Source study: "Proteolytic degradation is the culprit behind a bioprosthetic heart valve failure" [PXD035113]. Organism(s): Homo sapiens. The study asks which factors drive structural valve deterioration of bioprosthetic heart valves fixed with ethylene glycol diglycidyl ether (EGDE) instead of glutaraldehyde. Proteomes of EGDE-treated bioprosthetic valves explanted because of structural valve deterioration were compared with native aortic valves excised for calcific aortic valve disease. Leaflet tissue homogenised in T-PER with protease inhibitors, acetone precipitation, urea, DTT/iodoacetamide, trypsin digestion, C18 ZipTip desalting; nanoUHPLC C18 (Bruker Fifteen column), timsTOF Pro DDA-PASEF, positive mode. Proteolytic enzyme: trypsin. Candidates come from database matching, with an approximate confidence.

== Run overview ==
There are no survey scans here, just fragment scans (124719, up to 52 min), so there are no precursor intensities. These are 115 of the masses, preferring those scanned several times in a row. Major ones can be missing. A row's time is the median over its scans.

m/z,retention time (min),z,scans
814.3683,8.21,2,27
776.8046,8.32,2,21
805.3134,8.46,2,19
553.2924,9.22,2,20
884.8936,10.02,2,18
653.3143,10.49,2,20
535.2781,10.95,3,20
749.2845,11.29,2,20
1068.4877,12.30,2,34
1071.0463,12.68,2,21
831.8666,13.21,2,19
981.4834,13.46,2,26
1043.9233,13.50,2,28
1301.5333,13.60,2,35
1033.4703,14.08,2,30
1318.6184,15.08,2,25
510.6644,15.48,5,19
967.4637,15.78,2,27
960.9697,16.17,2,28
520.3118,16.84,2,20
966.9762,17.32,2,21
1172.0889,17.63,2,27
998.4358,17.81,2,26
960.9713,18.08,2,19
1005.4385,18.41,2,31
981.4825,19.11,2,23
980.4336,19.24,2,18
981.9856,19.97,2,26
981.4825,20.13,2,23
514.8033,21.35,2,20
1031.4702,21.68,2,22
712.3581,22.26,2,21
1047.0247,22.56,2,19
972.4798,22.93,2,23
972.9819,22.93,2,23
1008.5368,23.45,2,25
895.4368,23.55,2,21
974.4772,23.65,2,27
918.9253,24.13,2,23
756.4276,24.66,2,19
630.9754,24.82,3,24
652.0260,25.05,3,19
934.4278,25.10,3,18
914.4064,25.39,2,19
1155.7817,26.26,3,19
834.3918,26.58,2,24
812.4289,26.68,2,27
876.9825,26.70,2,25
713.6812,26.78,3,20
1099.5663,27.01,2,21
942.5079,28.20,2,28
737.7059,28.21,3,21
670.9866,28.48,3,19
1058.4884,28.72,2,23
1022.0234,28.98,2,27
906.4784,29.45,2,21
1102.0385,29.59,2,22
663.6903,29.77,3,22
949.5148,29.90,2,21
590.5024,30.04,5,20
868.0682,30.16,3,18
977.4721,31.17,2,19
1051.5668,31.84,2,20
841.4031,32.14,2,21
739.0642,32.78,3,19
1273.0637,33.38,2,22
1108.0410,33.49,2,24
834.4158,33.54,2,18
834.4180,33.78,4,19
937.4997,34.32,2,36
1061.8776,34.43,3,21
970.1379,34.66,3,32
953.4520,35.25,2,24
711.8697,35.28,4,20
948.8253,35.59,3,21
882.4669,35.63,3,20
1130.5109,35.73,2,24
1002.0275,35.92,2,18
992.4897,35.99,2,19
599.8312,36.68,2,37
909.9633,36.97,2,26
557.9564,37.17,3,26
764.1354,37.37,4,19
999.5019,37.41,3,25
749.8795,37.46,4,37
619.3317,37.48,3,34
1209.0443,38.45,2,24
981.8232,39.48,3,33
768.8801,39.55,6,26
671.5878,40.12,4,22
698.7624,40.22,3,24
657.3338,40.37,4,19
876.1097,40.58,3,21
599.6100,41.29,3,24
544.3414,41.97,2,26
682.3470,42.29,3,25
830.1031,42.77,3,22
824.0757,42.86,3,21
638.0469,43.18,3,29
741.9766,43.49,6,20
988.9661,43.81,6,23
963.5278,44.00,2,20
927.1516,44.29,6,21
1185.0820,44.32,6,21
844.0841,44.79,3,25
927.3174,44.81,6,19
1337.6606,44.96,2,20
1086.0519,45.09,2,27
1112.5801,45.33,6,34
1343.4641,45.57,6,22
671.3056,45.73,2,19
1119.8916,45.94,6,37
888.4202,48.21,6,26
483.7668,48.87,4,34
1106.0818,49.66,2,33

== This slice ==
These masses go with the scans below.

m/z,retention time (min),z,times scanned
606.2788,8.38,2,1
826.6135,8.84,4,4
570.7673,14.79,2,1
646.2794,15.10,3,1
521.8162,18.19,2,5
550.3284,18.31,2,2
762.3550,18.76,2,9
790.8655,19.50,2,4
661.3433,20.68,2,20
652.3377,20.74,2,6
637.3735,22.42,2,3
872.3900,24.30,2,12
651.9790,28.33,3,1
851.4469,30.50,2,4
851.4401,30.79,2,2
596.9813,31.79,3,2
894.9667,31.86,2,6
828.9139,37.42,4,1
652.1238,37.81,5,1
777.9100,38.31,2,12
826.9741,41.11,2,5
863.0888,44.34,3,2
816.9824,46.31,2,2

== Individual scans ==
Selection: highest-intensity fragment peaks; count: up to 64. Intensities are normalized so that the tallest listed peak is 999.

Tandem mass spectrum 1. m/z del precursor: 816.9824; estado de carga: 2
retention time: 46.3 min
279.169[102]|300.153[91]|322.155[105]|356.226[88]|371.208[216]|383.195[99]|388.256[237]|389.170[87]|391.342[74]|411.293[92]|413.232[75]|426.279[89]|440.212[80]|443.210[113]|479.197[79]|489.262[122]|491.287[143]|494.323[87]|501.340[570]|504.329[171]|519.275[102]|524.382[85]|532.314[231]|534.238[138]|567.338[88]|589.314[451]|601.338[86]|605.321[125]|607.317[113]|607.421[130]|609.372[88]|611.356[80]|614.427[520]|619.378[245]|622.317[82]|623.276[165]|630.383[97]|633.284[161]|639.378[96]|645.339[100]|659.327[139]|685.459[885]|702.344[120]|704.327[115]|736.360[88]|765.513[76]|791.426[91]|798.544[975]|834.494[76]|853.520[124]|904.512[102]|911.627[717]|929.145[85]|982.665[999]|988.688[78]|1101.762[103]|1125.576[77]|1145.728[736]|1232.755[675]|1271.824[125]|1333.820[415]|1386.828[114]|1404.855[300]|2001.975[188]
Peptide call: VEATSYALLALLQLK (0.99)
What each peak is: 388.256 -> y3, 501.340 -> y4, 614.427 -> y5, 685.459 -> y6, 798.544 -> y7, 911.627 -> y8, 982.665 -> y9, 1145.728 -> y10, 1232.755 -> y11, 1333.820 -> y12, 1404.855 -> y13, 300.153 -> b3, 1386.828 -> y13-18, 383.195 -> b4-18, 633.284 -> b6-18, 704.327 -> b7-18, 411.293 -> int(LLAL)

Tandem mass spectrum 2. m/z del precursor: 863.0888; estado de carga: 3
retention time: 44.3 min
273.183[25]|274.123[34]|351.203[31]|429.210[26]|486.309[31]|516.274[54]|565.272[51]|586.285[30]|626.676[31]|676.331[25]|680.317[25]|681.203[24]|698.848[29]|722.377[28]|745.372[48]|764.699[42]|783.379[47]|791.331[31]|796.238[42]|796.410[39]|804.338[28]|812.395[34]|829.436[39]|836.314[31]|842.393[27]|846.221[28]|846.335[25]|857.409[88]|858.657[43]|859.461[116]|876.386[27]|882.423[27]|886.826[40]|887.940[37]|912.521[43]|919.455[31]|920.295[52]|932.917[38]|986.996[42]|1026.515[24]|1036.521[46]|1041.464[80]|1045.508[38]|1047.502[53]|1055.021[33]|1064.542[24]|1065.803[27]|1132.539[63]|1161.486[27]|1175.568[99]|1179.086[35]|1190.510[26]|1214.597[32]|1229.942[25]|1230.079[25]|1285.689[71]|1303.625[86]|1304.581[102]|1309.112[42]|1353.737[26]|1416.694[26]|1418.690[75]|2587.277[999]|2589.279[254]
Peptide call: unidentified

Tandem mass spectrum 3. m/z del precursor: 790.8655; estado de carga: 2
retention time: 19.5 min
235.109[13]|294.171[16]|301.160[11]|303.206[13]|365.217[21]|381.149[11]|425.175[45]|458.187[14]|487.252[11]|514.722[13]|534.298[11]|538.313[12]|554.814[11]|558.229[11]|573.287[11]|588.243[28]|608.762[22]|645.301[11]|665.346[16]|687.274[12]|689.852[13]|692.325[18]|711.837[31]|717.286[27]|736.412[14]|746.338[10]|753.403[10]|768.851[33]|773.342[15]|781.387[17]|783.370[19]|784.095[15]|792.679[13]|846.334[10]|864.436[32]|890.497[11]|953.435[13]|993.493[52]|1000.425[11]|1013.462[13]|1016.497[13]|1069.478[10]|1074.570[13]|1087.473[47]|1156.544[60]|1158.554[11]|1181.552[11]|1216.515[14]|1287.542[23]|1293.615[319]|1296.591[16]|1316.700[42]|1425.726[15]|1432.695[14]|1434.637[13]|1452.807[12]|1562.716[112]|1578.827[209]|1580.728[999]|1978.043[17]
Peptide call: (cam)-TEHYEEQIEAFK (0.60); else TE(cam)HYEEQIEAFK (0.15)
The doubt is over which residue is modified.
What each peak is, assuming the first: 365.217 -> y3, 864.436 -> y7, 993.493 -> y8, 1156.544 -> y9, 1293.615 -> y10, 711.837 -> y11^2, 425.175 -> b3, 588.243 -> b4, 717.286 -> b5, 846.334 -> b6, 1087.473 -> b8, 1216.515 -> b9, 608.762 -> b9^2, 1287.542 -> b10, 1434.637 -> b11, 1069.478 -> b8-18, 1580.728 -> p

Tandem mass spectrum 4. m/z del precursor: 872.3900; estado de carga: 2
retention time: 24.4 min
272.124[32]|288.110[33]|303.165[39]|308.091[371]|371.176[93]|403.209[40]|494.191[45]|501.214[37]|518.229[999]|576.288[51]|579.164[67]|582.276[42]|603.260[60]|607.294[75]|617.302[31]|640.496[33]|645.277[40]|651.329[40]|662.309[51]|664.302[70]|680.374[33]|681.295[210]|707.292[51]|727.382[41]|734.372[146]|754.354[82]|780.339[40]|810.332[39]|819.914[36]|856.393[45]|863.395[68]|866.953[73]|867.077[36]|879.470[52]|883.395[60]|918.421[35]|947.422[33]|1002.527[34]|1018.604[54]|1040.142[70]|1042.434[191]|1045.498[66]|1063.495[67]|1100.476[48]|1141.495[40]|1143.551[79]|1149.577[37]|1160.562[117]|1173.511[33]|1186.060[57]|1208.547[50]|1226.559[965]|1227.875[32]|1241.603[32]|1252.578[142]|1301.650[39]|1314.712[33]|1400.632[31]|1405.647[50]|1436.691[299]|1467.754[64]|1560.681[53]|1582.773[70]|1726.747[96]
Peptide call: AIC(cam)QEGKFEYPIC(cam)E (0.90)
What each peak is: 308.091 -> y2, 518.229 -> y4, 681.295 -> y5, 810.332 -> y6, 780.339 -> y12^2, 1063.495 -> b9, 1226.559 -> b10, 662.309 -> b11^2, 1436.691 -> b12, 1045.498 -> b9-18, 1208.547 -> b10-18, 863.395 -> p-18^2, 371.176 -> int(PIC(cam))

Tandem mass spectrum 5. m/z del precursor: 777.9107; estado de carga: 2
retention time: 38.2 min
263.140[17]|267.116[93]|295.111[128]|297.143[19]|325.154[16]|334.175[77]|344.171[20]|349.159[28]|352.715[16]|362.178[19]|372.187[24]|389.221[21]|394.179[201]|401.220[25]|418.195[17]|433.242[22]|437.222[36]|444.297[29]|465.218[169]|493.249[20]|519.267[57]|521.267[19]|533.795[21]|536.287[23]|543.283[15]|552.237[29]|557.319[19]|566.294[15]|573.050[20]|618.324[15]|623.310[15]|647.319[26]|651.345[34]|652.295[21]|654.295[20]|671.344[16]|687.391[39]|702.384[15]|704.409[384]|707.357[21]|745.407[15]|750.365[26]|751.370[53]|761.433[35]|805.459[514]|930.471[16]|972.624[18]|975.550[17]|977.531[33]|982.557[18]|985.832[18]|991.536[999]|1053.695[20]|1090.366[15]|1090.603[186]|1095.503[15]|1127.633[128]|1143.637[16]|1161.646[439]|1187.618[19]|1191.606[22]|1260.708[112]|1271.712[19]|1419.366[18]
Peptide call: MYVAVWTPYGVLR (0.99)
What each peak is: 444.297 -> y4, 704.409 -> y6, 805.459 -> y7, 991.536 -> y8, 1090.603 -> y9, 1161.646 -> y10, 1260.708 -> y11, 295.111 -> b2, 394.179 -> b3, 465.218 -> b4, 750.365 -> b6, 687.391 -> y6-17, 1143.637 -> y10-18, 267.116 -> a2, 437.222 -> a4, 263.140 -> int(YV), 334.175 -> int(YVA), 433.242 -> int(YVAV)

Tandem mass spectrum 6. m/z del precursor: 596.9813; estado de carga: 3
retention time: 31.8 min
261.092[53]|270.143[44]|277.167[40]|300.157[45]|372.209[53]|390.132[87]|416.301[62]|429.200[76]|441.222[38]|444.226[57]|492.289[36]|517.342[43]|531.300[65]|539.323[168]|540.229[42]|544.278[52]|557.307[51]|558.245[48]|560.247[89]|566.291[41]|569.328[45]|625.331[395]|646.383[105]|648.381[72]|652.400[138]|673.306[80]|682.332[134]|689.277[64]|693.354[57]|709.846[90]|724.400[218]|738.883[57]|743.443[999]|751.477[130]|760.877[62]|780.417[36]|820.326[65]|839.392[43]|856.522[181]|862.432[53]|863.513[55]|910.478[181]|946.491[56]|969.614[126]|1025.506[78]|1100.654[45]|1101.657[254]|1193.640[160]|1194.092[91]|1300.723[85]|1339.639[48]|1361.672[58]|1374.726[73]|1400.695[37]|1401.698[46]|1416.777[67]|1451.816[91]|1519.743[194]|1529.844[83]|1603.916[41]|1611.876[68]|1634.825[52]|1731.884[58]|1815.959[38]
Peptide call: MEEVEAMLLPETLKR (0.99)
What each peak is: 416.301 -> y3, 517.342 -> y4, 646.383 -> y5, 743.443 -> y6, 856.522 -> y7, 969.614 -> y8, 1100.654 -> y9, 1300.723 -> y11, 261.092 -> b2, 390.132 -> b3, 689.277 -> b6, 820.326 -> b7, 300.157 -> int(VEA), 429.200 -> int(EVEA), 569.328 -> int(PETLK)

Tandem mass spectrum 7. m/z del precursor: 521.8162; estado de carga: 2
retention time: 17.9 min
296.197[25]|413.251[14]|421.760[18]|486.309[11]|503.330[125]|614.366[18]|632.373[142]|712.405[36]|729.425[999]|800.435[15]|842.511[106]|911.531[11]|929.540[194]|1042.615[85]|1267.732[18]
Peptide call: ISLPESLKR (0.99)
What each peak is: 503.330 -> y4, 632.373 -> y5, 729.425 -> y6, 842.511 -> y7, 421.760 -> y7^2, 929.540 -> y8, 614.366 -> y5-18, 712.405 -> y6-17, 911.531 -> y8-18, 296.197 -> b3-18

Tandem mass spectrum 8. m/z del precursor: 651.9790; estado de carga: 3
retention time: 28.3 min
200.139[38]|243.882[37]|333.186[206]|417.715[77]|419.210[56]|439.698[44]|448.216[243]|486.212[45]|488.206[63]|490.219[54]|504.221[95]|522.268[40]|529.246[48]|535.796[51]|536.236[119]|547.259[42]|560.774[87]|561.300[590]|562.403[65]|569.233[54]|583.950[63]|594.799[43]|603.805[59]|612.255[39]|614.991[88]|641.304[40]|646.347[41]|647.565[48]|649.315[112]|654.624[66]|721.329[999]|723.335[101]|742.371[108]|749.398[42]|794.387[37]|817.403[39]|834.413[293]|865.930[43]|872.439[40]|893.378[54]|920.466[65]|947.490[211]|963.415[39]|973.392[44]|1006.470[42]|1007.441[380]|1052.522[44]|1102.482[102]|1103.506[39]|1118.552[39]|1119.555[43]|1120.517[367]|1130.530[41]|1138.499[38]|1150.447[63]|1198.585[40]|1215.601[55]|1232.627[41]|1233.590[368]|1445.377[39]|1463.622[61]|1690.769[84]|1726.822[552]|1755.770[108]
Peptide call: N(deam)LNEKDYELLC(cam)LDGTR (0.55); else NLN(deam)EKDYELLC(cam)LDGTR (0.30)
The doubt is over which residue is modified.
What each peak is, assuming the first: 333.186 -> y3, 448.216 -> y4, 561.300 -> y5, 721.329 -> y6, 834.413 -> y7, 417.715 -> y7^2, 947.490 -> y8, 439.698 -> b7^2, 1007.441 -> b8, 504.221 -> b8^2, 1120.517 -> b9, 1233.590 -> b10, 1215.601 -> b10-18, 536.236 -> int(EKDY)

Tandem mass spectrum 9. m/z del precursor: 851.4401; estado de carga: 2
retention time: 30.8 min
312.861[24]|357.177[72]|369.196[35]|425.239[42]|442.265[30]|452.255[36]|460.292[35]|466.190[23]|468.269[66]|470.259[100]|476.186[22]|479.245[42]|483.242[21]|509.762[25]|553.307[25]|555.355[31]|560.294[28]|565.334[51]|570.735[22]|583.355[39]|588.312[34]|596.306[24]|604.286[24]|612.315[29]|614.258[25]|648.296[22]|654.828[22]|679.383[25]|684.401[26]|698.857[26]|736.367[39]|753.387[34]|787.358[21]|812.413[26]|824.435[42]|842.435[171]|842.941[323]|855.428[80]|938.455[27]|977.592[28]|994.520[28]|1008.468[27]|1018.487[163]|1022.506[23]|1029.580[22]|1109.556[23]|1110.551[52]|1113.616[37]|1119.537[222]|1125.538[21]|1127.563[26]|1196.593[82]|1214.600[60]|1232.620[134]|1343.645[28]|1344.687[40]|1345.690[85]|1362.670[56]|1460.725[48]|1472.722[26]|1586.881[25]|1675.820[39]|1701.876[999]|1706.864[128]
Peptide call: QIDLLTYC(cam)NLVHGR (0.99)
What each peak is: 369.196 -> y3, 468.269 -> y4, 855.428 -> y7, 1018.487 -> y8, 1119.537 -> y9, 1232.620 -> y10, 1345.690 -> y11, 1460.725 -> y12, 357.177 -> b3, 470.259 -> b4, 583.355 -> b5, 684.401 -> b6, 1214.600 -> y10-18, 452.255 -> b4-18, 565.334 -> b5-18, 442.265 -> a4, 842.435 -> p-18^2, 842.941 -> p-17^2, 1701.876 -> p

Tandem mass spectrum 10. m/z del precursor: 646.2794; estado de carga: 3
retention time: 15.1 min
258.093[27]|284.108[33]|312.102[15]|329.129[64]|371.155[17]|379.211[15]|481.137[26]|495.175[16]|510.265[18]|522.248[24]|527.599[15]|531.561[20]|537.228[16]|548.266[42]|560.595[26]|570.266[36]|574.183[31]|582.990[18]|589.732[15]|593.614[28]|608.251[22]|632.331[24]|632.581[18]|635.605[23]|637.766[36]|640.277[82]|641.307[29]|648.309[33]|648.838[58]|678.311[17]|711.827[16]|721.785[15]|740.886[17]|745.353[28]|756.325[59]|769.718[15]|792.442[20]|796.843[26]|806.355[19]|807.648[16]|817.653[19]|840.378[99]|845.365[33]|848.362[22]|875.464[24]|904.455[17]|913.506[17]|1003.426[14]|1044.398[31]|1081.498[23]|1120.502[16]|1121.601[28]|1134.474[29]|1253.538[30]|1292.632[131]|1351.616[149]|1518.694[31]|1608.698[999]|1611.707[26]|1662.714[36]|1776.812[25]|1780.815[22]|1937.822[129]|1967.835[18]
Peptide call: C(cam)PAPC(cam)SC(cam)AGTLVDC(cam)GRR (0.90)
What each peak is: 548.266 -> y4, 875.464 -> y7, 1351.616 -> y12, 756.325 -> y13^2, 1608.698 -> y14, 840.378 -> y15^2, 1776.812 -> y16, 258.093 -> b2, 329.129 -> b3, 745.353 -> y6-17, 1662.714 -> y15-17, 640.277 -> p-18^3

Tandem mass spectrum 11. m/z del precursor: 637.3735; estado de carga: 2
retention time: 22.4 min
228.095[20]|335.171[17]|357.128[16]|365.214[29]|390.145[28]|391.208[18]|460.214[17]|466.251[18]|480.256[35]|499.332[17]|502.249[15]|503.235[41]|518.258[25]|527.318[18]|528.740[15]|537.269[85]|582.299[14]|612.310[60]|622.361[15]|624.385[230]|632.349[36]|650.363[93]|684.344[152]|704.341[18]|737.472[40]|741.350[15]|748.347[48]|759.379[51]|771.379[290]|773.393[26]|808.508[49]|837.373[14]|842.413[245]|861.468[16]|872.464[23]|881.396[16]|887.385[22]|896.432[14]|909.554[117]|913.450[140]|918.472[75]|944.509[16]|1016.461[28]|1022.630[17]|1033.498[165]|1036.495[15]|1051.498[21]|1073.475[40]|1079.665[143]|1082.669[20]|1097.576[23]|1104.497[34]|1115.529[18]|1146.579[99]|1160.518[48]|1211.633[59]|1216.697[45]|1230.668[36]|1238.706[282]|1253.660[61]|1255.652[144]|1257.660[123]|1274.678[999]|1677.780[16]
Peptide call: GHGLTALPALPAR (0.99)
What each peak is: 624.385 -> y6, 737.472 -> y7, 808.508 -> y8, 909.554 -> y9, 1022.630 -> y10, 1079.665 -> y11, 1216.697 -> y12, 537.269 -> b6, 650.363 -> b7, 632.349 -> b7-18

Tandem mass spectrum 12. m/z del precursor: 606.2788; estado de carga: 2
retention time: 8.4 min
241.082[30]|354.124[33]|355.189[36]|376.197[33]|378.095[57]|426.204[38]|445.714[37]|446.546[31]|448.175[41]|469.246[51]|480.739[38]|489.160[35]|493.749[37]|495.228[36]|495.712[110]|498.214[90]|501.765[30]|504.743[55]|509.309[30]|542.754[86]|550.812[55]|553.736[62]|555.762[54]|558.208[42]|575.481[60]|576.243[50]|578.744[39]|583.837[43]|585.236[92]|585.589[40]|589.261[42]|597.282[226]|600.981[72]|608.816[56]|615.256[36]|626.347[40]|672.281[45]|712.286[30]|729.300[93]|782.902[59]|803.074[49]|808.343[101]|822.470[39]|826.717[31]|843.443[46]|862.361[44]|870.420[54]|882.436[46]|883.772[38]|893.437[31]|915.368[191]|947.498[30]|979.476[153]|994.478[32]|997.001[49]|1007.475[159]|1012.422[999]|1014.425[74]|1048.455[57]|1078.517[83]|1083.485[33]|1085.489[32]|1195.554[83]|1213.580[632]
Peptide call: KAPDAGGC(cam)LHAD (0.99)
What each peak is: 615.256 -> y5, 672.281 -> y6, 729.300 -> y7, 915.368 -> y9, 1012.422 -> y10, 870.420 -> b9, 1007.475 -> b10, 1078.517 -> b11

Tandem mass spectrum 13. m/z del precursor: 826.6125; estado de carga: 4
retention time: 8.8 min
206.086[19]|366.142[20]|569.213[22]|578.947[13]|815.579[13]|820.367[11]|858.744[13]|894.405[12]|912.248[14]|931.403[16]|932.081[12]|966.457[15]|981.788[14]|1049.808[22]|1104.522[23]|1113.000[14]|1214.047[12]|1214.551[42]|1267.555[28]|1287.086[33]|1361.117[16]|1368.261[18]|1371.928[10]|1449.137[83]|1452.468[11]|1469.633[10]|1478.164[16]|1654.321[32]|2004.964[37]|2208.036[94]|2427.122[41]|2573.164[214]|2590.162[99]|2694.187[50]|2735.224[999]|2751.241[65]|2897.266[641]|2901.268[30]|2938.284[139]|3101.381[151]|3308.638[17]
Peptide call: none found

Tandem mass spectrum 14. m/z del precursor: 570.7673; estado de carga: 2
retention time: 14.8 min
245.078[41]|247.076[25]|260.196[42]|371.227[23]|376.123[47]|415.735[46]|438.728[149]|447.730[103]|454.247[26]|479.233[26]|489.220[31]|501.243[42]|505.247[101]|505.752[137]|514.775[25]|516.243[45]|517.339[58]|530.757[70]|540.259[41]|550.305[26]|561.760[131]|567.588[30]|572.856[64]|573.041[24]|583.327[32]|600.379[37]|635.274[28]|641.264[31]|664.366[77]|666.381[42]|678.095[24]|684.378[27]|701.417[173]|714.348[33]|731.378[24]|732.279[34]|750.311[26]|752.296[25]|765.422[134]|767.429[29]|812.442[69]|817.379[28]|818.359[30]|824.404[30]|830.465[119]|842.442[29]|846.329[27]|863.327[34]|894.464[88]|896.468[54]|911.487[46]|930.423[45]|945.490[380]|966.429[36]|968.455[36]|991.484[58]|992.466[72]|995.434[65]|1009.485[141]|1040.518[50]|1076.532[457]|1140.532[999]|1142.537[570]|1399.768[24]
Peptide call: MDETM(ox)KELK (0.99)
What each peak is: 260.196 -> y2, 517.339 -> y4, 664.366 -> y5, 765.422 -> y6, 894.464 -> y7, 447.730 -> y7^2, 1009.485 -> y8, 505.247 -> y8^2, 247.076 -> b2, 376.123 -> b3, 752.296 -> b6, 371.227 -> y3-18, 701.417 -> y6-64, 830.465 -> y7-64, 415.735 -> y7-64^2, 438.728 -> y7-18^2, 945.490 -> y8-64, 991.484 -> y8-18, 992.466 -> y8-17, 863.327 -> b7-18, 930.423 -> b8-64, 561.760 -> p-18^2, 1140.532 -> p

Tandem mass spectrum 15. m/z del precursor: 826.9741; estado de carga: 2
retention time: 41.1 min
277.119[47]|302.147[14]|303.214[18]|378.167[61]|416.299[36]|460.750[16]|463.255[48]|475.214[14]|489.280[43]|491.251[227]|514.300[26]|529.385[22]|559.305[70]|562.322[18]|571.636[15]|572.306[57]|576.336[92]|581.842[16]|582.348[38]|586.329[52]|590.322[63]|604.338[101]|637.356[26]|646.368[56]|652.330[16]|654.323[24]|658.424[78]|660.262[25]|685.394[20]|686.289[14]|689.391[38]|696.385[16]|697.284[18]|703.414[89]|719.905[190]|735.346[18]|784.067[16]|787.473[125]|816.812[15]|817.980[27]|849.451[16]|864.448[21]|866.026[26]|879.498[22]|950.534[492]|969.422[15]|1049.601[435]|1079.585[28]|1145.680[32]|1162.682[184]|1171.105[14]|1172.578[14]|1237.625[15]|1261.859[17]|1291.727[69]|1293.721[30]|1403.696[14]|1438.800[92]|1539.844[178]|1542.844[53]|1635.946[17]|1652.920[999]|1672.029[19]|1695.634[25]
Peptide call: ITFELVYEELLKR (0.90)
What each peak is: 303.214 -> y2, 416.299 -> y3, 529.385 -> y4, 658.424 -> y5, 787.473 -> y6, 950.534 -> y7, 1049.601 -> y8, 1162.682 -> y9, 581.842 -> y9^2, 1291.727 -> y10, 646.368 -> y10^2, 1438.800 -> y11, 719.905 -> y11^2, 1539.844 -> y12, 491.251 -> b4, 604.338 -> b5, 703.414 -> b6, 1237.625 -> b10, 637.356 -> y10-18^2, 586.329 -> b5-18, 685.394 -> b6-18, 463.255 -> a4, 576.336 -> a5, 1652.920 -> p, 277.119 -> int(FE), 378.167 -> int(TFE)

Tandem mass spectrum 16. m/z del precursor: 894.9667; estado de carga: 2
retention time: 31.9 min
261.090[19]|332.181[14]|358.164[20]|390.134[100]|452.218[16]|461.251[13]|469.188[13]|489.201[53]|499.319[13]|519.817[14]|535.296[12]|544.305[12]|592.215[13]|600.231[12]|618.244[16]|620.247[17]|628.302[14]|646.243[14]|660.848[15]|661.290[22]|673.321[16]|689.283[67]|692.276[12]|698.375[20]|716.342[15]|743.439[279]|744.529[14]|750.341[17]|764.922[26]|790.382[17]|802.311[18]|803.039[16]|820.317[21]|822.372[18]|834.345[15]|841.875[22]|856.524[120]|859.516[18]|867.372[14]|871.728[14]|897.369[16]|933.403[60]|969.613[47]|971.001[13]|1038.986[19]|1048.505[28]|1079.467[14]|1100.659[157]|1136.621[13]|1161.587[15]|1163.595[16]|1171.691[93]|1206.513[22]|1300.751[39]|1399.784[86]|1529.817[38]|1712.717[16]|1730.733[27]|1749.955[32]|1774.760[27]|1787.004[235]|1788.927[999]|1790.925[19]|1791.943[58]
Same neutral mass as scan 6, in a different charge state and at about the same time. Shared peaks include scan 6's b3, b6, b7, y6, y7, y8, y9 and y11.
Peptide call: MEEVEAMLLPETLKR (0.99)
What each peak is: 743.439 -> y6, 856.524 -> y7, 969.613 -> y8, 1100.659 -> y9, 1171.691 -> y10, 1300.751 -> y11, 1399.784 -> y12, 764.922 -> y13^2, 261.090 -> b2, 390.134 -> b3, 489.201 -> b4, 618.244 -> b5, 689.283 -> b6, 820.317 -> b7, 933.403 -> b8, 600.231 -> b5-18, 802.311 -> b7-18, 661.290 -> a6, 1788.927 -> p

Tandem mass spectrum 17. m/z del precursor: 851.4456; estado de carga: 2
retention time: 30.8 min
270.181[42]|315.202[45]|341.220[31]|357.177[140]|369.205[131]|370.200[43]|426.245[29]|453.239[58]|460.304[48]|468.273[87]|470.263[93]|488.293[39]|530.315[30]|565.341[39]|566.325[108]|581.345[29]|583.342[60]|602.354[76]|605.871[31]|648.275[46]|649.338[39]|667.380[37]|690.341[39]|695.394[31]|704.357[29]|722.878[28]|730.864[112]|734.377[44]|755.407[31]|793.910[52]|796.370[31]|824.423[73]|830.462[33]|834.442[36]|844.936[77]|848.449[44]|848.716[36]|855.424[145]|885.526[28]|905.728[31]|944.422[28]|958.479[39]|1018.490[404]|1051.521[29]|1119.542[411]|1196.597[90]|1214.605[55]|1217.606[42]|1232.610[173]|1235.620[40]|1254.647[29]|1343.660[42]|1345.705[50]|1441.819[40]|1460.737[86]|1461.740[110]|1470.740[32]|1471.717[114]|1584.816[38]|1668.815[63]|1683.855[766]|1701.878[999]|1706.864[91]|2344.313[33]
The same precursor as scan 9 and at about the same time. Shared peaks include scan 9's y3, y4, y7, y8, y9, y10, y11 and y12.
Peptide call: QIDLLTYC(cam)NLVHGR (0.90)
What each peak is: 369.205 -> y3, 468.273 -> y4, 581.345 -> y5, 695.394 -> y6, 855.424 -> y7, 1018.490 -> y8, 1119.542 -> y9, 1232.610 -> y10, 1345.705 -> y11, 1460.737 -> y12, 730.864 -> y12^2, 357.177 -> b3, 470.263 -> b4, 583.342 -> b5, 1470.740 -> b12, 1214.605 -> y10-18, 453.239 -> b4-17, 565.341 -> b5-18, 566.325 -> b5-17, 1217.606 -> b10-17, 1701.878 -> p, 1461.740 -> y12 M+1

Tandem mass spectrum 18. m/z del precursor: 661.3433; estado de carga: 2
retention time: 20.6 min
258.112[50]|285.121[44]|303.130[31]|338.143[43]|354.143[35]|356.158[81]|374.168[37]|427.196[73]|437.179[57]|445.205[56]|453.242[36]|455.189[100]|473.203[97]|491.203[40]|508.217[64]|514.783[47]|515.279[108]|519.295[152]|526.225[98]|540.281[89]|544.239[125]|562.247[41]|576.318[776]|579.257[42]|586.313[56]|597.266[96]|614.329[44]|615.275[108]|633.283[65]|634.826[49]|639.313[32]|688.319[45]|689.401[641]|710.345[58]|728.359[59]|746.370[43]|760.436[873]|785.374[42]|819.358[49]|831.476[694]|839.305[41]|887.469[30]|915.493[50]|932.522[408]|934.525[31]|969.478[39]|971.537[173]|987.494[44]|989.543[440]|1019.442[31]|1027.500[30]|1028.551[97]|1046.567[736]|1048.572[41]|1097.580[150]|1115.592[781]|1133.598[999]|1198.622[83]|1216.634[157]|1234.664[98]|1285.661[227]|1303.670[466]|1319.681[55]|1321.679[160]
Peptide call: STSGGTAALGC(cam)LVK (0.99)
What each peak is: 519.295 -> y4, 576.318 -> y5, 689.401 -> y6, 760.436 -> y7, 831.476 -> y8, 932.522 -> y9, 989.543 -> y10, 1046.567 -> y11, 1133.598 -> y12, 562.247 -> b7, 633.283 -> b8, 746.370 -> b9, 915.493 -> y9-17, 971.537 -> y10-18, 1028.551 -> y11-18, 514.783 -> y11-18^2, 1115.592 -> y12-18, 1216.634 -> y13-18, 473.203 -> b6-18, 544.239 -> b7-18, 615.275 -> b8-18, 728.359 -> b9-18, 785.374 -> b10-18, 1321.679 -> p, 303.130 -> int(TSGG)

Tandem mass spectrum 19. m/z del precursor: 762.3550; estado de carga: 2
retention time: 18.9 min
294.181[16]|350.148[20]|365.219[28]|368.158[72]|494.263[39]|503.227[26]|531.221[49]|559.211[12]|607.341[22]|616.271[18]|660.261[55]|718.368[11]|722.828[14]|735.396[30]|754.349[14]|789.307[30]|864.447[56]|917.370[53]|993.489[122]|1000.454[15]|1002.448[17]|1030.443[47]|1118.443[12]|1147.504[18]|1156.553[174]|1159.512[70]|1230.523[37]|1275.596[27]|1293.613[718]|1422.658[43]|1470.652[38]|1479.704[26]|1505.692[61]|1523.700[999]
Peptide call: TEHYEEQIEAFK (0.99)
What each peak is: 294.181 -> y2, 365.219 -> y3, 494.263 -> y4, 607.341 -> y5, 735.396 -> y6, 864.447 -> y7, 993.489 -> y8, 1156.553 -> y9, 1293.613 -> y10, 1422.658 -> y11, 368.158 -> b3, 531.221 -> b4, 660.261 -> b5, 789.307 -> b6, 917.370 -> b7, 1030.443 -> b8, 1230.523 -> b10, 718.368 -> y6-17, 1275.596 -> y10-18, 350.148 -> b3-18, 503.227 -> a4, 1002.448 -> a8, 1523.700 -> p

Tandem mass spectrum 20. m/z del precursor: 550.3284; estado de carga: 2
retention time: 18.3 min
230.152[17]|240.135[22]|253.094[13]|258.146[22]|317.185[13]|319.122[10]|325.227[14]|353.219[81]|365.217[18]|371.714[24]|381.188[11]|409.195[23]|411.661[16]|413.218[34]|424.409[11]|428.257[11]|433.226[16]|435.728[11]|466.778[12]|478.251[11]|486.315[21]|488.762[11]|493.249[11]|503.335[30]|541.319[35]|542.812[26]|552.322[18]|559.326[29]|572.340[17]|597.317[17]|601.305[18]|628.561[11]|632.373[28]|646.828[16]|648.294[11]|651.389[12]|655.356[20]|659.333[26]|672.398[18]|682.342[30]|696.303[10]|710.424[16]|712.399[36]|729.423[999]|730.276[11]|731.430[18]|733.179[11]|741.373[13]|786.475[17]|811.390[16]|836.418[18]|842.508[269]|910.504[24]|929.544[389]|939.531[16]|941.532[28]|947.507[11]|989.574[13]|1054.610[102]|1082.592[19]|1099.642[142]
Relative to scan 7, this peptide measures about 57.02 Da heavier. The peaks in common include that scan's y4, y5, y6, y7 and y8.
Peptide call: (cam)-ISLPESLKR (0.80)
What each peak is: 503.335 -> y4, 632.373 -> y5, 729.423 -> y6, 365.217 -> y6^2, 842.508 -> y7, 929.544 -> y8, 258.146 -> b2, 597.317 -> b5, 712.399 -> y6-17, 240.135 -> b2-18, 353.219 -> b3-18, 230.152 -> a2, 541.319 -> p-18^2, 1099.642 -> p

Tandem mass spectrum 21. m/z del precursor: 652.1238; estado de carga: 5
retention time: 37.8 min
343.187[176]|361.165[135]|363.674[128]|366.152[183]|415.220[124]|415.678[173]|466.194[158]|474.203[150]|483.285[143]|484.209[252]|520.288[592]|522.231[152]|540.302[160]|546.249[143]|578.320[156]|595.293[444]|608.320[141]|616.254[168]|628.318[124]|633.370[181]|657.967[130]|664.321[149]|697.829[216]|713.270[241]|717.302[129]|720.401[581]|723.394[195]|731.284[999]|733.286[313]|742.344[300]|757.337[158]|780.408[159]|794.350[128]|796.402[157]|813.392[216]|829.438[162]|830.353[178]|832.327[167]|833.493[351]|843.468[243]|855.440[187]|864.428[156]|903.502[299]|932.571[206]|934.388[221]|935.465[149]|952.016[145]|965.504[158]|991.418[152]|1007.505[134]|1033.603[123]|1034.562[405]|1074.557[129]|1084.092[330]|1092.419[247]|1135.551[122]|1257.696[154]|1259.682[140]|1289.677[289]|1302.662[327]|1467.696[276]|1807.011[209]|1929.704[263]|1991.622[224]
Peptide call: SC(cam)RPN(deam)DVTC(cam)VFDPVHTISHTVISLPTFR (0.85)
What each peak is: 520.288 -> y4, 633.370 -> y5, 720.401 -> y6, 833.493 -> y7, 932.571 -> y8, 1033.603 -> y9, 1257.696 -> y11, 616.254 -> b5, 731.284 -> b6, 830.353 -> b7, 415.678 -> b7^2, 466.194 -> b8^2, 952.016 -> y17-17^2, 713.270 -> b6-18

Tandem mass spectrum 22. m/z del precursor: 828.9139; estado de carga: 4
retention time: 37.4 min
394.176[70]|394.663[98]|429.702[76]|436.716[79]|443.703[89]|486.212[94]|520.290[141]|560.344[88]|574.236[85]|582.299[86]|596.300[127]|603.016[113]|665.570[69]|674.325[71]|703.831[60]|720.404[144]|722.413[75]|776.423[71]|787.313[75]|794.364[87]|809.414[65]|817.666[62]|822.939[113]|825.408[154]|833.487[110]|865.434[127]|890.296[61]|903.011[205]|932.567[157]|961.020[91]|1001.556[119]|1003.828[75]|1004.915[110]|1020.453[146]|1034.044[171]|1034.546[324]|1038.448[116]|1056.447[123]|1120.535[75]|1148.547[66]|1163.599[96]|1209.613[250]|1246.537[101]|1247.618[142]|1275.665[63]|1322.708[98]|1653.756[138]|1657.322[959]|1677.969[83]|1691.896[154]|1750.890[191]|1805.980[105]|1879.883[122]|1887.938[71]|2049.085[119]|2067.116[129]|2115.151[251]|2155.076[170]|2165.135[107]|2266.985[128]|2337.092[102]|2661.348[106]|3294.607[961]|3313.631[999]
Peptide call: (cam)-SC(cam)RPNDVTC(cam)VFDPVHTISHTVISLPTFR (0.15); else SC(cam)RPND(cam)VTC(cam)VFDPVHTISHTVISLPTFR (0.15)
The doubt is over which residue is modified.
What each peak is, assuming the first: 520.290 -> y4, 720.404 -> y6, 833.487 -> y7, 932.567 -> y8, 903.011 -> y16^2, 2067.116 -> y18, 1034.044 -> y18^2, 1163.599 -> y20^2, 787.313 -> b6, 443.703 -> b7^2, 574.236 -> b9^2, 1246.537 -> b10, 794.364 -> b20^3, 2049.085 -> y18-18, 1034.546 -> y18^2 M+1

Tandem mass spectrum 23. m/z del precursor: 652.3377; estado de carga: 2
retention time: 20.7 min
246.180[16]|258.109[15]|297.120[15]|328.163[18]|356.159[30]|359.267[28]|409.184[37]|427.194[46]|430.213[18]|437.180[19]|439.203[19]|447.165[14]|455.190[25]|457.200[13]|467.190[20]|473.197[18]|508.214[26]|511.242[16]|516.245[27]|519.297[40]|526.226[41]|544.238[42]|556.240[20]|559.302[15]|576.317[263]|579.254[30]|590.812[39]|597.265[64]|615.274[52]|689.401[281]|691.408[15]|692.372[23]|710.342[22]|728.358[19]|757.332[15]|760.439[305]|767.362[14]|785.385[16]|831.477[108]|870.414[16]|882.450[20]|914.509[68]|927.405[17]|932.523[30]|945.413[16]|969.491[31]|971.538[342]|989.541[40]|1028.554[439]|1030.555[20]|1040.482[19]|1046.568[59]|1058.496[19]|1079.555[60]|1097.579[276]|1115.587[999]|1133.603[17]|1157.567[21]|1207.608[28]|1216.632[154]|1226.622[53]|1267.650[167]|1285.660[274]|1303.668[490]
Compared with scan 18, the neutral mass is about 18.01 Da lighter. Recurring here: scan 18's y4, y5, y6, y7, y8, y9, y10 and y11. Shifted by that mass: that scan's b7 to 544.238, b8 to 615.274, b9 to 728.358, y12 to 1115.587.
Peptide call: STS(-h2o)GGTAALGC(cam)LVK (0.65); else STSGGT(-h2o)AALGC(cam)LVK (0.10); else ST(-h2o)SGGTAALGC(cam)LVK (0.05)
The doubt is over which residue is modified.
What each peak is, assuming the first: 246.180 -> y2, 359.267 -> y3, 519.297 -> y4, 576.317 -> y5, 689.401 -> y6, 760.439 -> y7, 831.477 -> y8, 932.523 -> y9, 989.541 -> y10, 1046.568 -> y11, 1115.587 -> y12, 1216.632 -> y13, 258.109 -> b3, 473.197 -> b6, 544.238 -> b7, 615.274 -> b8, 728.358 -> b9, 785.385 -> b10, 945.413 -> b11, 1058.496 -> b12, 1157.567 -> b13, 914.509 -> y9-18, 971.538 -> y10-18, 1028.554 -> y11-18, 1097.579 -> y12-18, 297.120 -> b4-18, 455.190 -> b6-18, 526.226 -> b7-18, 597.265 -> b8-18, 710.342 -> b9-18, 767.362 -> b10-18, 927.405 -> b11-18, 1040.482 -> b12-18, 516.245 -> a7, 1303.668 -> p, 430.213 -> int(GC(cam)LV)

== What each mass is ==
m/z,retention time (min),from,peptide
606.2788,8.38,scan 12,KAPDAGGC(cam)LHAD
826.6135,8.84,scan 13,no label
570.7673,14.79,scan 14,MDETM(ox)KELK
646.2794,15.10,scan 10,C(cam)PAPC(cam)SC(cam)AGTLVDC(cam)GRR
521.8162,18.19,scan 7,ISLPESLKR
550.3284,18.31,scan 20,(cam)-ISLPESLKR (uncertain)
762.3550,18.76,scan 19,TEHYEEQIEAFK
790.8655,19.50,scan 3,(cam)-TEHYEEQIEAFK (uncertain)
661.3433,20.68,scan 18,STSGGTAALGC(cam)LVK
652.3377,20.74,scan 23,STS(-h2o)GGTAALGC(cam)LVK (site uncertain)
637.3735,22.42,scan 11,GHGLTALPALPAR
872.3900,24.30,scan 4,AIC(cam)QEGKFEYPIC(cam)E
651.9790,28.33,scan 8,N(deam)LNEKDYELLC(cam)LDGTR (site uncertain)
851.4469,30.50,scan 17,QIDLLTYC(cam)NLVHGR
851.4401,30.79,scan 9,QIDLLTYC(cam)NLVHGR
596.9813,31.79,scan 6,MEEVEAMLLPETLKR
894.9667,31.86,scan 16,MEEVEAMLLPETLKR
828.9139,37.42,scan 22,(cam)-SC(cam)RPNDVTC(cam)VFDPVHTISHTVISLPTFR (only a guess)
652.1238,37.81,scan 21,SC(cam)RPN(deam)DVTC(cam)VFDPVHTISHTVISLPTFR
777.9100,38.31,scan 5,MYVAVWTPYGVLR
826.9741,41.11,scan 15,ITFELVYEELLKR
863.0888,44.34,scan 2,no label
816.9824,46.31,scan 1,VEATSYALLALLQLK